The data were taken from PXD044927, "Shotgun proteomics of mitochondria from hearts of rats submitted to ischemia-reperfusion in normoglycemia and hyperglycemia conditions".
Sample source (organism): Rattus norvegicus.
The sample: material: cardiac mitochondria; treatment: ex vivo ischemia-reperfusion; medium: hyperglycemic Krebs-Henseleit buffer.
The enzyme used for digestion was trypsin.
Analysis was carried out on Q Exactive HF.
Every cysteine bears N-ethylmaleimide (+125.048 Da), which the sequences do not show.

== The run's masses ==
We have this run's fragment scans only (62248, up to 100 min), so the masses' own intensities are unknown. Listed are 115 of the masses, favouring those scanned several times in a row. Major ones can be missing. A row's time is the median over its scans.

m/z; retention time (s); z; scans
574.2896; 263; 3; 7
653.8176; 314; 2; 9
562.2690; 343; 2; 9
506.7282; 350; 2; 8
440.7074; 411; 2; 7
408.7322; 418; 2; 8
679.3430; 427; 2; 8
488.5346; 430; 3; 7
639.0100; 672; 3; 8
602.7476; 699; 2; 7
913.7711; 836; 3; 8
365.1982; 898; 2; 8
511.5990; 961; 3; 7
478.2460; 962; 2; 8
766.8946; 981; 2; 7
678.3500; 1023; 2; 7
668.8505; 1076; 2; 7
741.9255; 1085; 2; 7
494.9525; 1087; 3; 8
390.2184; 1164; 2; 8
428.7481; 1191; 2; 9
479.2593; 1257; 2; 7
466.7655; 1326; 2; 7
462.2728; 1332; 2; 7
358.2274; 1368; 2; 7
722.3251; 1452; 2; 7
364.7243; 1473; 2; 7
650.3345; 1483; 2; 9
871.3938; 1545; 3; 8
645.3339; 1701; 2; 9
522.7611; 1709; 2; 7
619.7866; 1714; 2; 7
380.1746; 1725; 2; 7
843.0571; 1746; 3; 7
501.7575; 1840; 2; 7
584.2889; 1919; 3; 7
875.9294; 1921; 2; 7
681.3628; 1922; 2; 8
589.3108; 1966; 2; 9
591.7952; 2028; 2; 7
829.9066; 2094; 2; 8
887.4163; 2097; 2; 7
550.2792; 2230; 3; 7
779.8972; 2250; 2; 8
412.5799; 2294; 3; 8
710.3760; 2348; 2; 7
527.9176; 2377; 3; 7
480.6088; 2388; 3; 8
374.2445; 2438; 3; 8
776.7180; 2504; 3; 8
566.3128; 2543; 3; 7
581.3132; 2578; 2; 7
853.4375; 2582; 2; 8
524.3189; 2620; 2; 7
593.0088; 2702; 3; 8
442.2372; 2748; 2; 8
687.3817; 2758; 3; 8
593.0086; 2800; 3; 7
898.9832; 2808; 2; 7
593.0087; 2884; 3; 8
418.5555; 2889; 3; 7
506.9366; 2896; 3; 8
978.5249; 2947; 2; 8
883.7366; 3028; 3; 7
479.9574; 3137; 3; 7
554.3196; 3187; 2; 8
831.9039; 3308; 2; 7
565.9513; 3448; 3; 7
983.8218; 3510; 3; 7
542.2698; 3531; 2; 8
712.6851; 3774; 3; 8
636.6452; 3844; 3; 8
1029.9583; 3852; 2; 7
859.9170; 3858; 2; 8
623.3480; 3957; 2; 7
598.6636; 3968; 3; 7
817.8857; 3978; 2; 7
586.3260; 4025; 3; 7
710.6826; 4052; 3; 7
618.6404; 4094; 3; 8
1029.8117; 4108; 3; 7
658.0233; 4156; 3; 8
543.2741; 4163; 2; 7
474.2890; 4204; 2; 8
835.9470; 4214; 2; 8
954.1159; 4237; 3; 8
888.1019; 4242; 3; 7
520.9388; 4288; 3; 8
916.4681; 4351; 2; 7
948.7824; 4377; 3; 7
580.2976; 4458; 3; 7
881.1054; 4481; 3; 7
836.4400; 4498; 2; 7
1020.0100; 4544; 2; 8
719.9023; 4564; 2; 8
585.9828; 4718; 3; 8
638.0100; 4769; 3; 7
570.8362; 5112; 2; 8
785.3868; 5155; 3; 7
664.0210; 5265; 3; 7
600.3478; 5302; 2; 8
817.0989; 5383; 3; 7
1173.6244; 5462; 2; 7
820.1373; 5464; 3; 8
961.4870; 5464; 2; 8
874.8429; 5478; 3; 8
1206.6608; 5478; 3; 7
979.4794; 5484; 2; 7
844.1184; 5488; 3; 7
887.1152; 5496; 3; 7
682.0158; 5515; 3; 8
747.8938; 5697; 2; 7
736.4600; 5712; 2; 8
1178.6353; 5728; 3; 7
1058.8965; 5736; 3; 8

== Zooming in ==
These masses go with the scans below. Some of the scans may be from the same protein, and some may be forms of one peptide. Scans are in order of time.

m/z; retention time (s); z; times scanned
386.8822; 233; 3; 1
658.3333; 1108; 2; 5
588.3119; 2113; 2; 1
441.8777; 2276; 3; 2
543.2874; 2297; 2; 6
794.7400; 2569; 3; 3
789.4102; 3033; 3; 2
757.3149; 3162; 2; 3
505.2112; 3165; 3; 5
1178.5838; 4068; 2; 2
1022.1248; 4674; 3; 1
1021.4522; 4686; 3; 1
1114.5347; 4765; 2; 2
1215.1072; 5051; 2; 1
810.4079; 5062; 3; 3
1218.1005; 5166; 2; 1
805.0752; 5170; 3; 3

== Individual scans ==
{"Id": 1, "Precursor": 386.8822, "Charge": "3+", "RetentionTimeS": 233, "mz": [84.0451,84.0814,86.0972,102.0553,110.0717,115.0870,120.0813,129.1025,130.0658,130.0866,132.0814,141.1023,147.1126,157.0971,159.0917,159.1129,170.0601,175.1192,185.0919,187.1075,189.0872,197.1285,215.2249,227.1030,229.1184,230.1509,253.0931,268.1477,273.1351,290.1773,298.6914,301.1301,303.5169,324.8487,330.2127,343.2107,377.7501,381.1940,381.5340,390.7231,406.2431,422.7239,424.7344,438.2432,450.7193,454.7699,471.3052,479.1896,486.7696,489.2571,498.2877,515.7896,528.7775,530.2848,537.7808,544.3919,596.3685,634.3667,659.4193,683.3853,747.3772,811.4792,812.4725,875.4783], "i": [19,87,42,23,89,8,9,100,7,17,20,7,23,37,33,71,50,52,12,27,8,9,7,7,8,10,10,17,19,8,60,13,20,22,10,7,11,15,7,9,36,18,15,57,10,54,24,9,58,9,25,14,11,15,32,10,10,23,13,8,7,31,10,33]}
Candidate sequences:
  VSPPKRAEM(ox)K (0.90)
Source protein: NADH dehydrogenase [ubiquinone] iron-sulfur protein 2, mitochondrial (Ndufs2, Q641Y2)
Matched peaks: 84.0451 is imm(E-H2O); 84.0814 is imm(K-NH3); 102.0553 is imm(E); 129.1025 is y1-H2O+; 130.0866 is y1-NH3+; 147.1126 is y1+; 159.1129 is a2+; 187.1075 is b2+; 230.1509 is y2-CH4SO+; 324.8487 is y8+++; 406.2431 is y7-CH4SO++; 424.7344 is b8-NH3++; 438.2432 is y7++; 454.7699 is y8-CH4SO++; 486.7696 is y8++; 498.2877 is y9-CH4SO++; 530.2848 is y9++; 811.4792 is y7-CH4SO+; 875.4783 is y7+

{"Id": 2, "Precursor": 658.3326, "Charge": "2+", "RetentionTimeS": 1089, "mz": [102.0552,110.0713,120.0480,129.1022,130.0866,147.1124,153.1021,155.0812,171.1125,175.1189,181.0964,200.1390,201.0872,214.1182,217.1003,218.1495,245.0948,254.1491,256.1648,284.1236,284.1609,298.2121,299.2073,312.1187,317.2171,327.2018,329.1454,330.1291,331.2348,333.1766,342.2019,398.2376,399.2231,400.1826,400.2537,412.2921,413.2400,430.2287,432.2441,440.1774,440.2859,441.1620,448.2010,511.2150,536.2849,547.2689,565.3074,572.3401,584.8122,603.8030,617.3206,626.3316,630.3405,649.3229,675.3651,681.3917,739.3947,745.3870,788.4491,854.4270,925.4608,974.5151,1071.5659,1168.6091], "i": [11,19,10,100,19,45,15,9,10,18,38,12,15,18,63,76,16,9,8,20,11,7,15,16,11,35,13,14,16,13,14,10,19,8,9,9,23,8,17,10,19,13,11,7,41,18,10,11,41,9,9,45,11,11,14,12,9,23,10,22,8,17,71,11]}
Candidate sequences:
  M(ox)PPGEIKVDDAK (0.99)
Source protein: NADH dehydrogenase [ubiquinone] iron-sulfur protein 2, mitochondrial (Ndufs2, Q641Y2)
Matched peaks: 102.0552 is imm(E); 120.0480 is a1+; 129.1022 is y1-H2O+; 130.0866 is y1-NH3+; 147.1124 is y1+; 181.0964 is b2-CH4SO+; 200.1390 is y2-H2O+; 217.1003 is a2+; 218.1495 is y2+; 245.0948 is b2+; 284.1236 is PGE internal; 330.1291 is VDD internal; 333.1766 is y3+; 448.2010 is y4+; 536.2849 is y10++; 547.2689 is y5+; 584.8122 is y11++; 626.3316 is parent-CH4SO++; 649.3229 is parent-H2O++; 675.3651 is y6+; 788.4491 is y7+; 974.5151 is y9+; 1071.5659 is y10+; 1168.6091 is y11+

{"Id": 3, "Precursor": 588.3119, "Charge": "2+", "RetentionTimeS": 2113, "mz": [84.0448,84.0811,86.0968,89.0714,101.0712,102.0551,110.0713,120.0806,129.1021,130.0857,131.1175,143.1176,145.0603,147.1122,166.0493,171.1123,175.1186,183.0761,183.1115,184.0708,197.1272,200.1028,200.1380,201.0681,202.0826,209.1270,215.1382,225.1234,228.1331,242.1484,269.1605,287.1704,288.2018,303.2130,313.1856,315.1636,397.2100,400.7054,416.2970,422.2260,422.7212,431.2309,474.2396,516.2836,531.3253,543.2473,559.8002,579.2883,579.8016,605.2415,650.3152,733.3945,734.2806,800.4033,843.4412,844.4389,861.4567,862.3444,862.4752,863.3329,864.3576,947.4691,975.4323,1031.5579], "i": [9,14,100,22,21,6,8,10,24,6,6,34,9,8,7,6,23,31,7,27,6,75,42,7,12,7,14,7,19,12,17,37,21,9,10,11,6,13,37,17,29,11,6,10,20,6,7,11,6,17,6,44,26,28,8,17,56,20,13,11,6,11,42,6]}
Candidate sequences:
  GSGIQW(ox)DLRK (0.90)
Source protein: NADH dehydrogenase [ubiquinone] iron-sulfur protein 2, mitochondrial (Ndufs2, Q641Y2)
Matched peaks: 84.0448 is imm(Q-NH3); 84.0811 is imm(K-NH3); 86.0968 is imm(L/I); 101.0712 is imm(Q); 129.1021 is y1-H2O+; 130.0857 is y1-NH3+; 145.0603 is b2+; 147.1122 is y1+; 184.0708 is b3-H2O+; 202.0826 is b3+; 287.1704 is a4+; 303.2130 is y2+; 315.1636 is b4+; 416.2970 is y3+; 422.2260 is y6-H2O++; 422.7212 is y6-NH3++; 431.2309 is y6++; 516.2836 is y8++; 531.3253 is y4+; 559.8002 is y9++; 579.8016 is parent-NH3++; 733.3945 is y5+; 843.4412 is y6-H2O+; 861.4567 is y6+; 1031.5579 is y8+

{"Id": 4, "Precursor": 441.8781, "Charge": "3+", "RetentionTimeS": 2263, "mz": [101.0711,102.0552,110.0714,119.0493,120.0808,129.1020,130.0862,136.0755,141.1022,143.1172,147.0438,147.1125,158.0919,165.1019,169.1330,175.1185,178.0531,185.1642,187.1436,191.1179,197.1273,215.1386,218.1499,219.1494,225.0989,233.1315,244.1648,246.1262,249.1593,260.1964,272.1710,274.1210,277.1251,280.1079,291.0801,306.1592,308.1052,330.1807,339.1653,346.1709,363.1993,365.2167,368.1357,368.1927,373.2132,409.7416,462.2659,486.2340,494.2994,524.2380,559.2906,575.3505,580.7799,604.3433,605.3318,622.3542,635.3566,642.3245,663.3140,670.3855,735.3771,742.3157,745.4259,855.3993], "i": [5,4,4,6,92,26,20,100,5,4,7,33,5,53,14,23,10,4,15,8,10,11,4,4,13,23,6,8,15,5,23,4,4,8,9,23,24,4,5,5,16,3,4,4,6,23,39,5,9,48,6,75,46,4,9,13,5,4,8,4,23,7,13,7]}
Candidate sequences:
  YLCRVEEMR (0.99)
Source protein: NADH dehydrogenase [ubiquinone] iron-sulfur protein 2, mitochondrial (Ndufs2, Q641Y2)
Matched peaks: 102.0552 is imm(E); 136.0755 is imm(Y); 158.0919 is y1-NH3+; 175.1185 is y1+; 249.1593 is a2+; 306.1592 is y2+; 524.2380 is y7++; 580.7799 is y8++; 663.3140 is y5+

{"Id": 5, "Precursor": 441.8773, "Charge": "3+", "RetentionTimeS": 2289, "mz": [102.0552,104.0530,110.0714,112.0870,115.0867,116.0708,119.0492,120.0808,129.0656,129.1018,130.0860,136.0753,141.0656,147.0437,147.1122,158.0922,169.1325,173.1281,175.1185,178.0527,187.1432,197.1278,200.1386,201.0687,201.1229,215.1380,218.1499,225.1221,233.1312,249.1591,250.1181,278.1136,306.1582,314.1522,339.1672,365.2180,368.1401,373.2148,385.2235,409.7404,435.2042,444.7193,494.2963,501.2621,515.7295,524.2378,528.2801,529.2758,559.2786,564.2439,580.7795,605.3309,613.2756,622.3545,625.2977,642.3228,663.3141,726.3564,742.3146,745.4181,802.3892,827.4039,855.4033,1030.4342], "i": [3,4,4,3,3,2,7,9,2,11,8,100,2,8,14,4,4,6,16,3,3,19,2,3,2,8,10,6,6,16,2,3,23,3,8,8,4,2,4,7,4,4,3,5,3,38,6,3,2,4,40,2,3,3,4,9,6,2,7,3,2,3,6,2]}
The same precursor as scan 4 and at about the same time. Recurring here: scan 4's y1+, y2+, y5+, y7++ and y8++.
Candidate sequences:
  YLCRVEEMR (0.99)
Source protein: NADH dehydrogenase [ubiquinone] iron-sulfur protein 2, mitochondrial (Ndufs2, Q641Y2)
Matched peaks: 102.0552 is imm(E); 104.0530 is imm(M); 112.0870 is imm(R-NH3); 136.0753 is imm(Y); 158.0922 is y1-NH3+; 175.1185 is y1+; 249.1591 is a2+; 306.1582 is y2+; 435.2042 is y3+; 515.7295 is y7-NH3++; 524.2378 is y7++; 564.2439 is y4+; 580.7795 is y8++; 613.2756 is CRVE internal; 663.3141 is y5+; 802.3892 is y6-NH3+; 1030.4342 is y7-NH3+

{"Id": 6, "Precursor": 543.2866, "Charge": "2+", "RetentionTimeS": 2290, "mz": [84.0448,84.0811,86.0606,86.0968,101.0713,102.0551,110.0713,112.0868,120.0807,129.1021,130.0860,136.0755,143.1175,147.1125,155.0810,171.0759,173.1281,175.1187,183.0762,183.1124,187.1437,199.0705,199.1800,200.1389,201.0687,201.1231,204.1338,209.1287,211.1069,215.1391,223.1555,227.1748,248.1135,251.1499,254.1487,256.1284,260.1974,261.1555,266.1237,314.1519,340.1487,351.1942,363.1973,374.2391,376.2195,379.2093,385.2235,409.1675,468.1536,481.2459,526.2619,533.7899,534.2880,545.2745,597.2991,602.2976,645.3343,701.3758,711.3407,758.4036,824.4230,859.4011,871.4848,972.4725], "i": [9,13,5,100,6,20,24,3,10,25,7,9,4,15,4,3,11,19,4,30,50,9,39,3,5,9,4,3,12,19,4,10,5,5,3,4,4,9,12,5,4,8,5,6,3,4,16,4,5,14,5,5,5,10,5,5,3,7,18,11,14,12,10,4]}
Candidate sequences:
  IIEQCLNK (0.99)
Source protein: NADH dehydrogenase [ubiquinone] iron-sulfur protein 2, mitochondrial (Ndufs2, Q641Y2)
Matched peaks: 84.0448 is imm(E-H2O); 84.0811 is imm(K-NH3); 86.0968 is imm(L/I); 101.0713 is imm(Q); 102.0551 is imm(E); 129.1021 is y1-H2O+; 130.0860 is y1-NH3+; 147.1125 is y1+; 199.1800 is a2+; 227.1748 is b2+; 261.1555 is y2+; 374.2391 is y3+; 602.2976 is y4+; 859.4011 is y6+; 972.4725 is y7+

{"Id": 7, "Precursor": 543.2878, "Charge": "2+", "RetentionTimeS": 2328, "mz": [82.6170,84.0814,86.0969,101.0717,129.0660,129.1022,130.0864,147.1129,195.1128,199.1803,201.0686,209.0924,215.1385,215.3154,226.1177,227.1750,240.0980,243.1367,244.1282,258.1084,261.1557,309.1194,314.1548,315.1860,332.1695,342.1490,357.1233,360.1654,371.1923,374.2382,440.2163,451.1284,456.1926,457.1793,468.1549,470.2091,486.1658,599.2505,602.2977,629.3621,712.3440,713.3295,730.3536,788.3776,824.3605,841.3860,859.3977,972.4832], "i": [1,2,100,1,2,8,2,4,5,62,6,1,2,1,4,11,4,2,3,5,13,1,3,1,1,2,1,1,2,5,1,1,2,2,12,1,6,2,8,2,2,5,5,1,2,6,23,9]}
The same precursor as scan 6. The peaks in common include that scan's b2+, y1+, y2+, y3+, y4+, y6+ and y7+.
Candidate sequences:
  IIEQCLNK (0.99)
Source protein: NADH dehydrogenase [ubiquinone] iron-sulfur protein 2, mitochondrial (Ndufs2, Q641Y2)
Matched peaks: 84.0814 is imm(K-NH3); 86.0969 is imm(L/I); 101.0717 is imm(Q); 129.1022 is y1-H2O+; 130.0864 is y1-NH3+; 147.1129 is y1+; 199.1803 is a2+; 227.1750 is b2+; 240.0980 is EQ-H2O internal; 244.1282 is y2-NH3+; 258.1084 is EQ internal; 261.1557 is y2+; 314.1548 is CL-CO internal; 342.1490 is CL internal; 357.1233 is QC internal; 371.1923 is IEQ internal; 374.2382 is y3+; 456.1926 is CLN internal; 468.1549 is EQC-H2O internal; 470.2091 is QCL internal; 486.1658 is EQC internal; 599.2505 is IEQC internal; 602.2977 is y4+; 713.3295 is y5-NH3+; 730.3536 is y5+; 841.3860 is y6-H2O+; 859.3977 is y6+; 972.4832 is y7+

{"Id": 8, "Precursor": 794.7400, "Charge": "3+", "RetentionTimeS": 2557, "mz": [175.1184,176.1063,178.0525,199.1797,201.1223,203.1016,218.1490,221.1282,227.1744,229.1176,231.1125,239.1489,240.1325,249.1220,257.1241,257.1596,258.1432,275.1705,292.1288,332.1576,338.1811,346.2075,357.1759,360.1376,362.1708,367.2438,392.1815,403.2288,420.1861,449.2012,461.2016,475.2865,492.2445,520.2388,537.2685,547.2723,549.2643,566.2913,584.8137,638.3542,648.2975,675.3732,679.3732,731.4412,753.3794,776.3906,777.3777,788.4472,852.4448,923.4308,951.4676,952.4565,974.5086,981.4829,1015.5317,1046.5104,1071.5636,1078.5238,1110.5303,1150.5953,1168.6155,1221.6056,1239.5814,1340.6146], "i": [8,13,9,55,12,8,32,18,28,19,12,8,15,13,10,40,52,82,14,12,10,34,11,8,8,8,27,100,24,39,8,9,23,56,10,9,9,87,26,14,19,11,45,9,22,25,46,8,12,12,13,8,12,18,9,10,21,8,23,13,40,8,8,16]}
Relative to scan 2, the neutral mass is about 1066.55 Da heavier. Recurring here: scan 2's y2+, y5+, y6+, y7+, y9+, y10+, y11+ and y11++.
Candidate sequences:
  IIEQCLNKM(ox)PPGEIKVDDAK (0.90)
Source protein: NADH dehydrogenase [ubiquinone] iron-sulfur protein 2, mitochondrial (Ndufs2, Q641Y2)
Matched peaks: 199.1797 is a2+; 201.1223 is y2-NH3+; 218.1490 is y2+; 227.1744 is b2+; 338.1811 is y6++; 547.2723 is y5+; 584.8137 is y11++; 675.3732 is y6+; 788.4472 is y7+; 974.5086 is y9+; 1071.5636 is y10+; 1078.5238 is y18++; 1150.5953 is y11-H2O+; 1168.6155 is y11+

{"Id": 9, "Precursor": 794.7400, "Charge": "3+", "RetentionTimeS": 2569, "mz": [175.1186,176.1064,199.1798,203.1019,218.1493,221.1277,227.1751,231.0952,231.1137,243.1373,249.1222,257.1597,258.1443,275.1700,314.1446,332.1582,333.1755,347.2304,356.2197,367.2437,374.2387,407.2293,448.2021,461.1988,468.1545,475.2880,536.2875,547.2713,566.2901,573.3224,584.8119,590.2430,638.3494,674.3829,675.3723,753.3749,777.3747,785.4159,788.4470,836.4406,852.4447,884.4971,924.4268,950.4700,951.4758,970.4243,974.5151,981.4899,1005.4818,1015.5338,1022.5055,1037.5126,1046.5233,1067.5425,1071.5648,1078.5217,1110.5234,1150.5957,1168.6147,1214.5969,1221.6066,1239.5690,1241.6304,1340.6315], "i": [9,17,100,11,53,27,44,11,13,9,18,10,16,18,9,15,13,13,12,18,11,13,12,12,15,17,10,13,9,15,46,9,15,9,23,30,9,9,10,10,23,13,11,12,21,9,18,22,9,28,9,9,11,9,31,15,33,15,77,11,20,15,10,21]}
Same precursor as scan 8 and at about the same time. The peaks in common include that scan's y5+, y6+, y7+, y9+, y10+, y11+, y11++ and y18++.
Candidate sequences:
  IIEQCLNKM(ox)PPGEIKVDDAK (0.99)
Source protein: NADH dehydrogenase [ubiquinone] iron-sulfur protein 2, mitochondrial (Ndufs2, Q641Y2)
Matched peaks: 199.1798 is a2+; 218.1493 is y2+; 227.1751 is b2+; 333.1755 is y3+; 356.2197 is b3+; 448.2021 is y4+; 536.2875 is y10++; 547.2713 is y5+; 584.8119 is y11++; 675.3723 is y6+; 788.4470 is y7+; 974.5151 is y9+; 1005.4818 is y17-NH3++; 1046.5233 is y18-CH4SO++; 1067.5425 is b8+; 1071.5648 is y10+; 1078.5217 is y18++; 1150.5957 is y11-H2O+; 1168.6147 is y11+; 1214.5969 is b9+
Further peaks fit a co-eluting peptide: LPRPPPPEMPESLK/2 at m/z 794.43, with 347.2304 is y3+; 367.2437 is b3+; 573.3224 is y5+; 884.4971 is b8+; 1015.5338 is b9+; 1241.6304 is b11+

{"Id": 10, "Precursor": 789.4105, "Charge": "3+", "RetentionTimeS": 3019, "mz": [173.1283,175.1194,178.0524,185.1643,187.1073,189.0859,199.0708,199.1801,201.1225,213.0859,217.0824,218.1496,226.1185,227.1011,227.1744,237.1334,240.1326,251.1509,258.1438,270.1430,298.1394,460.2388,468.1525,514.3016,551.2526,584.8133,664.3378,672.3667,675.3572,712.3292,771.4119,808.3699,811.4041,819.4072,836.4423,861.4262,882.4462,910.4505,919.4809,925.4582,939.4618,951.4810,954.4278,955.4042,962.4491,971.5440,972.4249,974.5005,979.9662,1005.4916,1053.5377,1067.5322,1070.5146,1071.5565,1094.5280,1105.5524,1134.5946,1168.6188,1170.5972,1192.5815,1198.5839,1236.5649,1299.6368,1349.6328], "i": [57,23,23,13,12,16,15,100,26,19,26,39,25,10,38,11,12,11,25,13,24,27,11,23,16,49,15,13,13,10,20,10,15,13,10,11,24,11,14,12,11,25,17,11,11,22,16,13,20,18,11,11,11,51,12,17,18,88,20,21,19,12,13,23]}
Compared with scan 8, this peptide measures about 15.99 Da lighter. Recurring here: scan 8's b2+, y2+, y6+, y9+, y10+, y11+ and y11++. Moved by the same mass, divided by the ion's charge: that scan's y18++ to 1070.5146.
Candidate sequences:
  IIEQCLNKMPPGEIKVDDAK (0.99)
Source protein: NADH dehydrogenase [ubiquinone] iron-sulfur protein 2, mitochondrial (Ndufs2, Q641Y2)
Matched peaks: 199.1801 is a2+; 201.1225 is y2-NH3+; 218.1496 is y2+; 227.1744 is b2+; 584.8133 is y11++; 675.3572 is y6+; 712.3292 is b5+; 771.4119 is y14++; 808.3699 is b6-NH3+; 939.4618 is b7+; 951.4810 is b16-NH3++; 974.5005 is y9+; 1053.5377 is y10-H2O+; 1067.5322 is b8+; 1070.5146 is y18++; 1071.5565 is y10+; 1168.6188 is y11+; 1170.5972 is a9+; 1198.5839 is b9+; 1299.6368 is y12+

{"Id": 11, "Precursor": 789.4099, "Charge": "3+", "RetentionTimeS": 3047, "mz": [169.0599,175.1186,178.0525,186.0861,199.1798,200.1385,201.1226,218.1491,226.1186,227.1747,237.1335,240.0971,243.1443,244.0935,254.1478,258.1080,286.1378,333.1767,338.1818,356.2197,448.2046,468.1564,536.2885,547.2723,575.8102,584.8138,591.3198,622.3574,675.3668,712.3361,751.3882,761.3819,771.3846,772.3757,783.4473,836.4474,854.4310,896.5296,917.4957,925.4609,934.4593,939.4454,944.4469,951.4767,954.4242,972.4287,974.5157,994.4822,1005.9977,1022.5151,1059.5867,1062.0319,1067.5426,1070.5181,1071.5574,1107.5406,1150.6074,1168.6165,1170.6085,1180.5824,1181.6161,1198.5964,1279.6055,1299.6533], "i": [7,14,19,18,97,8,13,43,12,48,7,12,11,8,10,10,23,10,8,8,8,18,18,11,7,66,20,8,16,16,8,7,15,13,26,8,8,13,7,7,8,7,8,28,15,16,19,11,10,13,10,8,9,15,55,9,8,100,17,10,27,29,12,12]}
Same precursor as scan 10 and at about the same time. The peaks in common include scan 10's y2+, y6+, y9+, y10+, y11+, y11++, y12+ and y18++.
Candidate sequences:
  IIEQCLNKMPPGEIKVDDAK (0.99)
Source protein: NADH dehydrogenase [ubiquinone] iron-sulfur protein 2, mitochondrial (Ndufs2, Q641Y2)
Matched peaks: 199.1798 is a2+; 200.1385 is y2-H2O+; 201.1226 is y2-NH3+; 218.1491 is y2+; 227.1747 is b2+; 240.0971 is EQ-H2O internal; 243.1443 is NK internal; 258.1080 is EQ internal; 333.1767 is y3+; 338.1818 is y6++; 356.2197 is b3+; 448.2046 is y4+; 536.2885 is y10++; 547.2723 is y5+; 575.8102 is y11-H2O++; 584.8138 is y11++; 622.3574 is PPGEIK internal; 675.3668 is y6+; 712.3361 is b5+; 917.4957 is y8+; 939.4454 is b7+; 974.5157 is y9+; 1005.9977 is y17++; 1062.0319 is y18-NH3++; 1067.5426 is b8+; 1070.5181 is y18++; 1071.5574 is y10+; 1150.6074 is y11-H2O+; 1168.6165 is y11+; 1180.5824 is b9-H2O+; 1198.5964 is b9+; 1299.6533 is y12+

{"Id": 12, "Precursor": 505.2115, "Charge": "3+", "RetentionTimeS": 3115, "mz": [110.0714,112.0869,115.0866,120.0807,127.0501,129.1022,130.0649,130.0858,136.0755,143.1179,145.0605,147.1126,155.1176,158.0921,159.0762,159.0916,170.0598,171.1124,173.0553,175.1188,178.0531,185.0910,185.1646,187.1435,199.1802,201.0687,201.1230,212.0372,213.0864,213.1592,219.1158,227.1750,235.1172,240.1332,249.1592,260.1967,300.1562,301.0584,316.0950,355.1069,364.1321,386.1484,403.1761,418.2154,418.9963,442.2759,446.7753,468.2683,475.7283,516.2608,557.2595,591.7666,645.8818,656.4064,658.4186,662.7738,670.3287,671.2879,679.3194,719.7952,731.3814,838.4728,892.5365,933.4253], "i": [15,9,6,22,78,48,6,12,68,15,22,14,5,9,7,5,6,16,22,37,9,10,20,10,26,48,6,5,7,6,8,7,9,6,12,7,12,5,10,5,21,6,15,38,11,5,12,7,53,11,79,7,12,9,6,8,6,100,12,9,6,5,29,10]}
Candidate sequences:
  GDCYDRYLCR (0.99)
Source protein: NADH dehydrogenase [ubiquinone] iron-sulfur protein 2, mitochondrial (Ndufs2, Q641Y2)
Matched peaks: 112.0869 is imm(R-NH3); 136.0755 is imm(Y); 145.0605 is a2+; 158.0921 is y1-NH3+; 173.0553 is b2+; 175.1188 is y1+; 386.1484 is y2-NH3+; 403.1761 is y2+; 418.2154 is y5++; 475.7283 is y6++; 516.2608 is y3+; 557.2595 is y7++; 662.7738 is y8-NH3++; 671.2879 is y8++; 679.3194 is y4+; 719.7952 is y9-H2O++; 933.4253 is y6-NH3+

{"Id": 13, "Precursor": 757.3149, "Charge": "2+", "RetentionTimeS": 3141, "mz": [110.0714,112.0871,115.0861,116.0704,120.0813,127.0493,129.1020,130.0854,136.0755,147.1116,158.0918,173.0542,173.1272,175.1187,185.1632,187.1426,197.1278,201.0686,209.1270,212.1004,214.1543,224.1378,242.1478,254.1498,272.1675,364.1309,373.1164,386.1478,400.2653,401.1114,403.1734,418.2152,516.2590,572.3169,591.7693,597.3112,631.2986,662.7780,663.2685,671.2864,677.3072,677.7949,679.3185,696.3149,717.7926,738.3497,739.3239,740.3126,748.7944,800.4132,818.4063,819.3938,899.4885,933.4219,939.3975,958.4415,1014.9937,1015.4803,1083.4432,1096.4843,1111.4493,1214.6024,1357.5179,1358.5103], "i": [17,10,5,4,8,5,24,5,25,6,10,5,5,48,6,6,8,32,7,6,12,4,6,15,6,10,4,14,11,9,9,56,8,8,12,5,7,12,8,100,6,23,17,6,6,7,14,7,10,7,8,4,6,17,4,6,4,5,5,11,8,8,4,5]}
Same neutral mass as scan 12, at another charge and at about the same time. Shared peaks include scan 12's b2+, y1+, y2+, y3+, y4+, y5++ and y8++.
Candidate sequences:
  GDCYDRYLCR (0.99)
Source protein: NADH dehydrogenase [ubiquinone] iron-sulfur protein 2, mitochondrial (Ndufs2, Q641Y2)
Matched peaks: 112.0871 is imm(R-NH3); 136.0755 is imm(Y); 158.0918 is y1-NH3+; 173.0542 is b2+; 175.1187 is y1+; 373.1164 is a3+; 386.1478 is y2-NH3+; 401.1114 is b3+; 403.1734 is y2+; 418.2152 is y5++; 516.2590 is y3+; 662.7780 is y8-NH3++; 671.2864 is y8++; 679.3185 is y4+; 748.7944 is parent-NH3++; 933.4219 is y6-NH3+; 1096.4843 is y7-NH3+; 1111.4493 is b8+

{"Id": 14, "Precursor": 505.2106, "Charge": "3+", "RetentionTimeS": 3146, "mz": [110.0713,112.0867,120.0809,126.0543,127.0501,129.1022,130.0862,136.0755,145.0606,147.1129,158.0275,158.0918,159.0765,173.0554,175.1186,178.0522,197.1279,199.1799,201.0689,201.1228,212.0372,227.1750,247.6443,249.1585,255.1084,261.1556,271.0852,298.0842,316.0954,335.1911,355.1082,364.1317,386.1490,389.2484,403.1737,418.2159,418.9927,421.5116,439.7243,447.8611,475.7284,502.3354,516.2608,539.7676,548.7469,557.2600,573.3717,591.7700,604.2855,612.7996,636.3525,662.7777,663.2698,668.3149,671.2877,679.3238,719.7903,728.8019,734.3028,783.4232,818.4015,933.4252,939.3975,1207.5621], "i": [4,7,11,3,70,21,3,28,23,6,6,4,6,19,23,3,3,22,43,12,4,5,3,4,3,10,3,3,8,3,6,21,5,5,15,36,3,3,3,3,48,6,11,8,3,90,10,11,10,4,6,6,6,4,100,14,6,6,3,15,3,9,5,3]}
Same precursor as scan 12. The peaks in common include scan 12's y1+, y2+, y3+, y4+, y5++, y6++, y7++ and y8++.
Candidate sequences:
  GDCYDRYLCR (0.99)
Source protein: NADH dehydrogenase [ubiquinone] iron-sulfur protein 2, mitochondrial (Ndufs2, Q641Y2)
Matched peaks: 112.0867 is imm(R-NH3); 136.0755 is imm(Y); 145.0606 is a2+; 158.0918 is y1-NH3+; 173.0554 is b2+; 175.1186 is y1+; 386.1490 is y2-NH3+; 403.1737 is y2+; 418.2159 is y5++; 447.8611 is y8+++; 475.7284 is y6++; 516.2608 is y3+; 548.7469 is y7-NH3++; 557.2600 is y7++; 662.7777 is y8-NH3++; 671.2877 is y8++; 679.3238 is y4+; 719.7903 is y9-H2O++; 728.8019 is y9++; 818.4015 is y5-NH3+; 933.4252 is y6-NH3+

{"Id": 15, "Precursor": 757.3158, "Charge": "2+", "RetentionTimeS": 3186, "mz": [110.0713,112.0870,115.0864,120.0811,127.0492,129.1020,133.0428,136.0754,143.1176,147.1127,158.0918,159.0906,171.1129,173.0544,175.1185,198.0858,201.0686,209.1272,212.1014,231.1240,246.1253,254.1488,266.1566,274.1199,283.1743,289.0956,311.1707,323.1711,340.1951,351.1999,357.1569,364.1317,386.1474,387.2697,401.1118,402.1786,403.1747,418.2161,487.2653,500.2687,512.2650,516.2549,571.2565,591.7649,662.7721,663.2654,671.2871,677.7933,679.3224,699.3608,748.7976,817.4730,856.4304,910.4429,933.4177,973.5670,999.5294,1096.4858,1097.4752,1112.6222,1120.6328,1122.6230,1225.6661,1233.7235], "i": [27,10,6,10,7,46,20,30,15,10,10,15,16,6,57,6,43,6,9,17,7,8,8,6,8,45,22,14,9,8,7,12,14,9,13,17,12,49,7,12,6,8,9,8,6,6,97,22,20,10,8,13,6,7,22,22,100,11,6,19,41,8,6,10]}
The same precursor as scan 13. The peaks in common include scan 13's b2+, b3+, y1+, y2+, y3+, y4+, y5++ and y8++.
Candidate sequences:
  GDCYDRYLCR (0.99)
Source protein: NADH dehydrogenase [ubiquinone] iron-sulfur protein 2, mitochondrial (Ndufs2, Q641Y2)
Matched peaks: 112.0870 is imm(R-NH3); 136.0754 is imm(Y); 158.0918 is y1-NH3+; 173.0544 is b2+; 175.1185 is y1+; 386.1474 is y2-NH3+; 401.1118 is b3+; 403.1747 is y2+; 418.2161 is y5++; 516.2549 is y3+; 662.7721 is y8-NH3++; 671.2871 is y8++; 679.3224 is y4+; 748.7976 is parent-NH3++; 933.4177 is y6-NH3+; 1096.4858 is y7-NH3+

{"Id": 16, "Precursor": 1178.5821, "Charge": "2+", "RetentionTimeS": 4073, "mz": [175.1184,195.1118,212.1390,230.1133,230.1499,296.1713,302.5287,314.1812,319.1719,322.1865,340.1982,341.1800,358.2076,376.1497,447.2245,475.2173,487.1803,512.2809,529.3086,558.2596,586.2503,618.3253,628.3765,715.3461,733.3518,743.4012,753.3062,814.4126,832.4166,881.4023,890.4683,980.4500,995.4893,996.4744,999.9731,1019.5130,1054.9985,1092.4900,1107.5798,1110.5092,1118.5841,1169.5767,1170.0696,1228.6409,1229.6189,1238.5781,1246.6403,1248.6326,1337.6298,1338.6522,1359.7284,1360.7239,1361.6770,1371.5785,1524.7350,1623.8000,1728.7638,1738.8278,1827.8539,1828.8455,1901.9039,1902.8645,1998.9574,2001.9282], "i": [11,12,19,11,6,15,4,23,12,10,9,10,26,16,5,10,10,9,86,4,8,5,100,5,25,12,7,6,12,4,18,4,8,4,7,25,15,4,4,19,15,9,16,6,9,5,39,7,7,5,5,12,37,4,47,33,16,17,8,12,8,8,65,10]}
Candidate sequences:
  KTQPYDVYDQVEFDVPIGSR (0.99)
Source protein: NADH dehydrogenase [ubiquinone] iron-sulfur protein 2, mitochondrial (Ndufs2, Q641Y2)
Matched peaks: 175.1184 is y1+; 212.1390 is b2-H2O+; 230.1133 is TQ internal; 230.1499 is b2+; 319.1719 is y3+; 340.1982 is b3-H2O+; 341.1800 is b3-NH3+; 358.2076 is b3+; 376.1497 is PYD internal; 475.2173 is PYDV internal; 512.2809 is y5-NH3+; 529.3086 is y5+; 618.3253 is b5+; 628.3765 is y6+; 715.3461 is b6-H2O+; 733.3518 is b6+; 743.4012 is y7+; 753.3062 is PYDVYD internal; 814.4126 is b7-H2O+; 832.4166 is b7+; 890.4683 is y8+; 995.4893 is b8+; 999.9731 is y17++; 1019.5130 is y9+; 1054.9985 is y18-H2O++; 1092.4900 is b9-H2O+; 1110.5092 is b9+; 1118.5841 is y10+; 1169.5767 is parent-H2O++; 1170.0696 is parent-NH3++; 1228.6409 is y11-H2O+; 1229.6189 is y11-NH3+; 1238.5781 is b10+; 1246.6403 is y11+; 1337.6298 is b11+; 1361.6770 is y12+; 1524.7350 is y13+; 1623.8000 is y14+; 1728.7638 is b14+; 1738.8278 is y15+; 1827.8539 is b15+; 1828.8455 is b15+ 13C; 1901.9039 is y16+; 1998.9574 is y17+

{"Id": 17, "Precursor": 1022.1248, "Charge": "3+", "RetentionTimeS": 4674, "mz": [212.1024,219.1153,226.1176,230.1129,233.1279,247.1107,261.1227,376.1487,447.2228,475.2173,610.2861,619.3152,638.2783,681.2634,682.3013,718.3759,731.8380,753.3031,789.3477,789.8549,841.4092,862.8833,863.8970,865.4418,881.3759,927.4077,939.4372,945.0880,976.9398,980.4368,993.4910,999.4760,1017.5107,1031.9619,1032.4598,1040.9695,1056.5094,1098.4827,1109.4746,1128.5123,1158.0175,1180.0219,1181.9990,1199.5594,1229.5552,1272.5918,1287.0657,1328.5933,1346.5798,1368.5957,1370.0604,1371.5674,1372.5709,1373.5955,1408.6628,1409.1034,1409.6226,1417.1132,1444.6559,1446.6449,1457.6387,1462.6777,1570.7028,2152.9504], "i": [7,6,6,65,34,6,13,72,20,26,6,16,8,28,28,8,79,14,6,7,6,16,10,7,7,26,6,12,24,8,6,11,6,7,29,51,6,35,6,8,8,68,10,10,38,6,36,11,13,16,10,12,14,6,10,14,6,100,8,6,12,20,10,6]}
Candidate sequences:
  TQPYDVYDQVEFDVPIGSRGDCYDR with an M+2 precursor (0.99)
Source protein: NADH dehydrogenase [ubiquinone] iron-sulfur protein 2, mitochondrial (Ndufs2, Q641Y2)
Matched peaks: 212.1024 is b2-H2O+; 226.1176 is QP internal; 230.1129 is b2+; 233.1279 is PY-CO internal; 261.1227 is PY internal; 376.1487 is PYD internal; 475.2173 is PYDV internal; 638.2783 is PYDVY internal; 681.2634 is y4+; 682.3013 is y11++; 731.8380 is y12++; 753.3031 is PYDVYD internal; 789.3477 is y13++; 789.8549 is y13++ 13C; 862.8833 is y14++; 927.4077 is y15++; 945.0880 is y23+++; 976.9398 is y16++; 1031.9619 is y17-H2O++; 1032.4598 is y17-NH3++; 1040.9695 is y17++; 1098.4827 is y18++; 1180.0219 is y19++; 1229.5552 is y20++; 1287.0657 is y21++; 1346.5798 is y11-NH3+; 1368.5957 is y22++; 1417.1132 is y23++; 1444.6559 is y12-H2O+; 1462.6777 is y12+

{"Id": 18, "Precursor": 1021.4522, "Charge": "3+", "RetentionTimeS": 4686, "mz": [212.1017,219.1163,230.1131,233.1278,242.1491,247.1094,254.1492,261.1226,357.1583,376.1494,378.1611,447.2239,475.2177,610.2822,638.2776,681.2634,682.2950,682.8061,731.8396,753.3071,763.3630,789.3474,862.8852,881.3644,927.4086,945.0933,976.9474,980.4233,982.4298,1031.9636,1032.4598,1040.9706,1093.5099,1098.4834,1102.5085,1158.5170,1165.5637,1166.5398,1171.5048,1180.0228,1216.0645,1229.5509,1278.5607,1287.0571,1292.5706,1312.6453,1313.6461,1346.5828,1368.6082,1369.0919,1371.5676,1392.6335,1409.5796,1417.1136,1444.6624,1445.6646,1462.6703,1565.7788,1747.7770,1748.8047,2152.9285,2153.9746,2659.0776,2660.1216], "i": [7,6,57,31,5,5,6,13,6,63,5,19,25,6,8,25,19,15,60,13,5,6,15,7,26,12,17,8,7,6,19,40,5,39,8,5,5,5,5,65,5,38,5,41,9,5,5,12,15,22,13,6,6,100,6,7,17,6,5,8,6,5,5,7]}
Candidate sequences:
  TQPYDVYDQVEFDVPIGSRGDCYDR (0.99)
Source protein: NADH dehydrogenase [ubiquinone] iron-sulfur protein 2, mitochondrial (Ndufs2, Q641Y2)
Matched peaks: 212.1017 is b2-H2O+; 230.1131 is b2+; 233.1278 is PY-CO internal; 261.1226 is PY internal; 376.1494 is PYD internal; 475.2177 is PYDV internal; 638.2776 is PYDVY internal; 681.2634 is y4+; 731.8396 is y12++; 753.3071 is PYDVYD internal; 789.3474 is y13++; 862.8852 is y14++; 927.4086 is y15++; 976.9474 is y16++; 1031.9636 is y17-H2O++; 1032.4598 is y17-NH3++; 1040.9706 is y17++; 1098.4834 is y18++; 1171.5048 is y19-NH3++; 1180.0228 is y19++; 1229.5509 is y20++; 1278.5607 is y21-NH3++; 1287.0571 is y21++; 1346.5828 is y11-NH3+; 1417.1136 is y23++; 1444.6624 is y12-H2O+; 1445.6646 is y12-H2O+ 13C; 1462.6703 is y12+

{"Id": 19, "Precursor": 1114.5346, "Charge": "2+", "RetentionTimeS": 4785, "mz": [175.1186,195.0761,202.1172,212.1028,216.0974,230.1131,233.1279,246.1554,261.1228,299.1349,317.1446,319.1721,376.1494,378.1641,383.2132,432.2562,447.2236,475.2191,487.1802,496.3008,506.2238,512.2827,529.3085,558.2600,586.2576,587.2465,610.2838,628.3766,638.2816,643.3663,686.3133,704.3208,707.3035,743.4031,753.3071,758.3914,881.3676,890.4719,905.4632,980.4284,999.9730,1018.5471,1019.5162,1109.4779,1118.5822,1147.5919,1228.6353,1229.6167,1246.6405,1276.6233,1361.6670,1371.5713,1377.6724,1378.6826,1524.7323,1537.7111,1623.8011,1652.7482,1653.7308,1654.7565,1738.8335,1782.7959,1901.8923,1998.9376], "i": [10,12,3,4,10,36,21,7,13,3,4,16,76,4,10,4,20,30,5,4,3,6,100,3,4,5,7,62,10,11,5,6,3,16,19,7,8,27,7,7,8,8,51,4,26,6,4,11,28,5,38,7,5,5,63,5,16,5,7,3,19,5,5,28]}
Against scan 16, the neutral mass is about 128.10 Da lighter. The peaks in common include scan 16's y11+, y12+, y13+, y14+, y15+, y16+, y17+ and y17++. Moved by the same mass: scan 16's b3+ to 230.1131 (b2+ here), b7+ to 704.3208 (b6+ here).
Candidate sequences:
  TQPYDVYDQVEFDVPIGSR (0.99)
Source protein: NADH dehydrogenase [ubiquinone] iron-sulfur protein 2, mitochondrial (Ndufs2, Q641Y2)
Matched peaks: 175.1186 is y1+; 202.1172 is a2+; 212.1028 is b2-H2O+; 230.1131 is b2+; 233.1279 is PY-CO internal; 261.1228 is PY internal; 319.1721 is y3+; 376.1494 is PYD internal; 378.1641 is YDV internal; 432.2562 is y4+; 475.2191 is PYDV internal; 506.2238 is VYDQ internal; 512.2827 is y5-NH3+; 529.3085 is y5+; 587.2465 is b5-H2O+; 628.3766 is y6+; 638.2816 is PYDVY internal; 686.3133 is b6-H2O+; 704.3208 is b6+; 743.4031 is y7+; 753.3071 is PYDVYD internal; 890.4719 is y8+; 999.9730 is y17++; 1019.5162 is y9+; 1118.5822 is y10+; 1228.6353 is y11-H2O+; 1229.6167 is y11-NH3+; 1246.6405 is y11+; 1361.6670 is y12+; 1524.7323 is y13+; 1623.8011 is y14+; 1738.8335 is y15+; 1901.8923 is y16+; 1998.9376 is y17+

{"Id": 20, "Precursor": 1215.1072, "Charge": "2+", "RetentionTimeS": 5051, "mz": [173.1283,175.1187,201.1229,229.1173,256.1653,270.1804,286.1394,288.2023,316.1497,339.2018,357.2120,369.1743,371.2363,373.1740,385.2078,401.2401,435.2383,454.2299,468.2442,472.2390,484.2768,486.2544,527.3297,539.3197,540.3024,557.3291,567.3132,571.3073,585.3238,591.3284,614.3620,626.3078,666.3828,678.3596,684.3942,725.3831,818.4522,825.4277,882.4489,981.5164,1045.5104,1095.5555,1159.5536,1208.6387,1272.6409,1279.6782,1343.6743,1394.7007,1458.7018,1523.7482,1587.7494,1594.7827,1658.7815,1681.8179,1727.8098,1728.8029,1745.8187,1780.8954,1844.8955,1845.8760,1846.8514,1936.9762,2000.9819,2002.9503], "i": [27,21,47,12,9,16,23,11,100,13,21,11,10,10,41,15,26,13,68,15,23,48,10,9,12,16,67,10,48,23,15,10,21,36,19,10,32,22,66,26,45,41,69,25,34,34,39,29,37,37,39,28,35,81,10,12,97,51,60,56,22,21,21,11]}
Candidate sequences:
  TVDIGVVSAEDALNYGFSGVM(ox)LR (0.99)
Source protein: NADH dehydrogenase [ubiquinone] iron-sulfur protein 2, mitochondrial (Ndufs2, Q641Y2)
Matched peaks: 173.1283 is a2+; 175.1187 is y1+; 201.1229 is b2+; 229.1173 is DI internal; 256.1653 is GVV internal; 270.1804 is IGV internal; 286.1394 is DIG internal; 288.2023 is y2+; 316.1497 is b3+; 357.2120 is VVSA internal; 385.2078 is VDIG internal; 435.2383 is y3+; 468.2442 is b5-H2O+; 486.2544 is b5+; 527.3297 is y5-CH4SO+; 557.3291 is a6+; 567.3132 is b6-H2O+; 585.3238 is b6+; 591.3284 is y5+; 614.3620 is y6-CH4SO+; 666.3828 is b7-H2O+; 678.3596 is y6+; 684.3942 is b7+; 818.4522 is y8-CH4SO+; 825.4277 is y7+; 882.4489 is y8+; 981.5164 is y9-CH4SO+; 1045.5104 is y9+; 1095.5555 is y10-CH4SO+; 1159.5536 is y10+; 1208.6387 is y11-CH4SO+; 1272.6409 is y11+; 1279.6782 is y12-CH4SO+; 1343.6743 is y12+; 1394.7007 is y13-CH4SO+; 1458.7018 is y13+; 1523.7482 is y14-CH4SO+; 1587.7494 is y14+; 1594.7827 is y15-CH4SO+; 1658.7815 is y15+; 1681.8179 is y16-CH4SO+; 1727.8098 is y16-H2O+; 1728.8029 is y16-H2O+ 13C; 1745.8187 is y16+; 1780.8954 is y17-CH4SO+; 1844.8955 is y17+; 1936.9762 is y19-CH4SO+; 2000.9819 is y19+

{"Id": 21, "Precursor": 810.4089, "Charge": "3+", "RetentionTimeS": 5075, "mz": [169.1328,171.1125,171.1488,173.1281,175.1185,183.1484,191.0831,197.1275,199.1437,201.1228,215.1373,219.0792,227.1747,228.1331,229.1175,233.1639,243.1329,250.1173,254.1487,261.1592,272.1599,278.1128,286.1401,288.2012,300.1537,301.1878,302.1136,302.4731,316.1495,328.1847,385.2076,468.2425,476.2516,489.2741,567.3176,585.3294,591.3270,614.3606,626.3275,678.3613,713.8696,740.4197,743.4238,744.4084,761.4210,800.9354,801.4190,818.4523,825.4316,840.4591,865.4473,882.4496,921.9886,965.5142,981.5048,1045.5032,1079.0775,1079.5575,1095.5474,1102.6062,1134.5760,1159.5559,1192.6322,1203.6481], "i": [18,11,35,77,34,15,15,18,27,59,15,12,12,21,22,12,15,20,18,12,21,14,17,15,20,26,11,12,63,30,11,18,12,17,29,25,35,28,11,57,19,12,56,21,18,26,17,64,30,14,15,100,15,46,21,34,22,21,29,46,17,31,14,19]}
Same neutral mass as scan 20, at another charge and at about the same time. The peaks in common include that scan's y1+, y2+, y5+, y6+, y7+, y8+, y9+ and y10+.
Candidate sequences:
  TVDIGVVSAEDALNYGFSGVM(ox)LR (0.99)
Source protein: NADH dehydrogenase [ubiquinone] iron-sulfur protein 2, mitochondrial (Ndufs2, Q641Y2)
Matched peaks: 173.1281 is a2+; 175.1185 is y1+; 201.1228 is b2+; 286.1401 is DIG internal; 288.2012 is y2+; 300.1537 is DAL internal; 316.1495 is b3+; 328.1847 is VDI internal; 385.2076 is VDIG internal; 468.2425 is b5-H2O+; 567.3176 is b6-H2O+; 585.3294 is b6+; 591.3270 is y5+; 614.3606 is y6-CH4SO+; 678.3613 is y6+; 818.4523 is y8-CH4SO+; 825.4316 is y7+; 882.4496 is y8+; 1045.5032 is y9+; 1159.5559 is y10+

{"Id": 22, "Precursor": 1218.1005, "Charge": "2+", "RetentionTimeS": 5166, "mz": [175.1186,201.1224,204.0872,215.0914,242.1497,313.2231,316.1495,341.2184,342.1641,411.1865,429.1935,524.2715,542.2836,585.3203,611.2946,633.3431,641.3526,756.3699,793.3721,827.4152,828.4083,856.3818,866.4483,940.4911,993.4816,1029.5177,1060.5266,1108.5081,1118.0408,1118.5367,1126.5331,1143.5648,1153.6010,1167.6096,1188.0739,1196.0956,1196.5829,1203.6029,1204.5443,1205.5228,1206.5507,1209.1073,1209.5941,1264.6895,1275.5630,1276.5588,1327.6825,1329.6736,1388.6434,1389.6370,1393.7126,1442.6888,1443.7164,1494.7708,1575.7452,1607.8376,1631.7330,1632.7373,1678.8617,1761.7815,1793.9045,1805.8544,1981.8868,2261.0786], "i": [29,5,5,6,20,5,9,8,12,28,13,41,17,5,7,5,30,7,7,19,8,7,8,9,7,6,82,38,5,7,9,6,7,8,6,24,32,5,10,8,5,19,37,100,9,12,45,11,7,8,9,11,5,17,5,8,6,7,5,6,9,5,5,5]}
Candidate sequences:
  TVDIGVVSAEDALNYGFSGVMLR and a sodium ion in place of a proton (+21.982 Da), position not fixed by the fragments (0.40)
Source protein: NADH dehydrogenase [ubiquinone] iron-sulfur protein 2, mitochondrial (Ndufs2, Q641Y2), if the peptide is right
Matched peaks: 175.1186 is y1+; 201.1224 is b2+; 316.1495 is b3+; 585.3203 is b6+; 866.4483 is y8+; 993.4816 is b10+; 1029.5177 is y9+; 1060.5266 is y20++; 1108.5081 is b11+; 1118.0408 is y21++; 1118.5367 is y21++ 13C; 1126.5331 is y10-NH3+; 1143.5648 is y10+; 1209.1073 is parent-H2O++; 1209.5941 is parent-NH3++; 1327.6825 is y12+; 1388.6434 is b14-H2O+; 1389.6370 is b14-NH3+; 1442.6888 is y13+; 1575.7452 is y14-H2O+; 2261.0786 is b22+

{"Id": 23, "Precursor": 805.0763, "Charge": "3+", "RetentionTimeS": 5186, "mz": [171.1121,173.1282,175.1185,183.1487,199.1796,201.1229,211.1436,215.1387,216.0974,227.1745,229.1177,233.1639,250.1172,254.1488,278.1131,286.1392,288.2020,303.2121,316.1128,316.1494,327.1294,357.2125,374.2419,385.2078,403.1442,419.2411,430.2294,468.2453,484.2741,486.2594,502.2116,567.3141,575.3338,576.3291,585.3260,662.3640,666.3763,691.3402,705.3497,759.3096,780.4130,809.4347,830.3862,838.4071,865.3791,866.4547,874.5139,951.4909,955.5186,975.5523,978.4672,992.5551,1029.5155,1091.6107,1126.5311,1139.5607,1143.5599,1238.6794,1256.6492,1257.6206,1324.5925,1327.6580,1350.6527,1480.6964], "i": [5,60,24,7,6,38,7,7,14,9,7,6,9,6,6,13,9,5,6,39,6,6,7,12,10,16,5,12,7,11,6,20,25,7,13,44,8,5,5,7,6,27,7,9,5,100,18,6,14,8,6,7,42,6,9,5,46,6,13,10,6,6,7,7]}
Relative to scan 20, the neutral mass is about 15.99 Da lighter. The peaks in common include scan 20's b2+, b3+, b5+, b6+, y1+ and y2+. Shifted by that mass: scan 20's y3+ to 419.2411, y5+ to 575.3338, y6+ to 662.3640, y7+ to 809.4347, y8+ to 866.4547.
Candidate sequences:
  TVDIGVVSAEDALNYGFSGVMLR (0.99)
Source protein: NADH dehydrogenase [ubiquinone] iron-sulfur protein 2, mitochondrial (Ndufs2, Q641Y2)
Matched peaks: 171.1121 is IG internal; 173.1282 is a2+; 175.1185 is y1+; 201.1229 is b2+; 229.1177 is DI internal; 250.1172 is NY-CO internal; 278.1131 is NY internal; 286.1392 is DIG internal; 288.2020 is y2+; 316.1128 is AED internal; 316.1494 is b3+; 357.2125 is VVSA internal; 385.2078 is VDIG internal; 403.1442 is SAED internal; 419.2411 is y3+; 468.2453 is b5-H2O+; 486.2594 is b5+; 567.3141 is b6-H2O+; 575.3338 is y5+; 585.3260 is b6+; 662.3640 is y6+; 666.3763 is b7-H2O+; 809.4347 is y7+; 866.4547 is y8+; 1029.5155 is y9+; 1126.5311 is y10-NH3+; 1139.5607 is b12-H2O+; 1143.5599 is y10+; 1256.6492 is y11+

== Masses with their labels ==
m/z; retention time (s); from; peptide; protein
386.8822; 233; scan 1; VSPPKRAEM(ox)K; Ndufs2
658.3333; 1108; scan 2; M(ox)PPGEIKVDDAK; Ndufs2
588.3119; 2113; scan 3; GSGIQW(ox)DLRK; Ndufs2
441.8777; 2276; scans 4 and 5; YLCRVEEMR; Ndufs2
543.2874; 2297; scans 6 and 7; IIEQCLNK; Ndufs2
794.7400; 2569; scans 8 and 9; IIEQCLNKM(ox)PPGEIKVDDAK; Ndufs2
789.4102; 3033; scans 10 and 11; IIEQCLNKMPPGEIKVDDAK; Ndufs2
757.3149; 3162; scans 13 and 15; GDCYDRYLCR; Ndufs2
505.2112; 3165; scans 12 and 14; GDCYDRYLCR; Ndufs2
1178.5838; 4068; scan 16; KTQPYDVYDQVEFDVPIGSR; Ndufs2
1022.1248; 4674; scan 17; TQPYDVYDQVEFDVPIGSRGDCYDR with an M+2 precursor; Ndufs2
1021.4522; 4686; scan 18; TQPYDVYDQVEFDVPIGSRGDCYDR; Ndufs2
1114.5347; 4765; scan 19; TQPYDVYDQVEFDVPIGSR; Ndufs2
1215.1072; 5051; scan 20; TVDIGVVSAEDALNYGFSGVM(ox)LR; Ndufs2
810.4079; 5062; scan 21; TVDIGVVSAEDALNYGFSGVM(ox)LR; Ndufs2
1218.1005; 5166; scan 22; TVDIGVVSAEDALNYGFSGVMLR, carrying a sodium ion in place of a proton (+21.982 Da) at an undetermined site (only a guess); Ndufs2, if the peptide is right
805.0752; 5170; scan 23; TVDIGVVSAEDALNYGFSGVMLR; Ndufs2

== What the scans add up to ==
- Scans 1, 2, 3, 4, 5, 6, 7, 8, 9, 10, 11, 12, 13, 14, 15, 16, 17, 18, 19, 20, 21 and 23: 11 peptides of NADH dehydrogenase [ubiquinone] iron-sulfur protein 2, mitochondrial (Ndufs2, Q641Y2). These scans cover residues 272-338 and 343-372 of its 463 residues. Scan 22 may belong here too.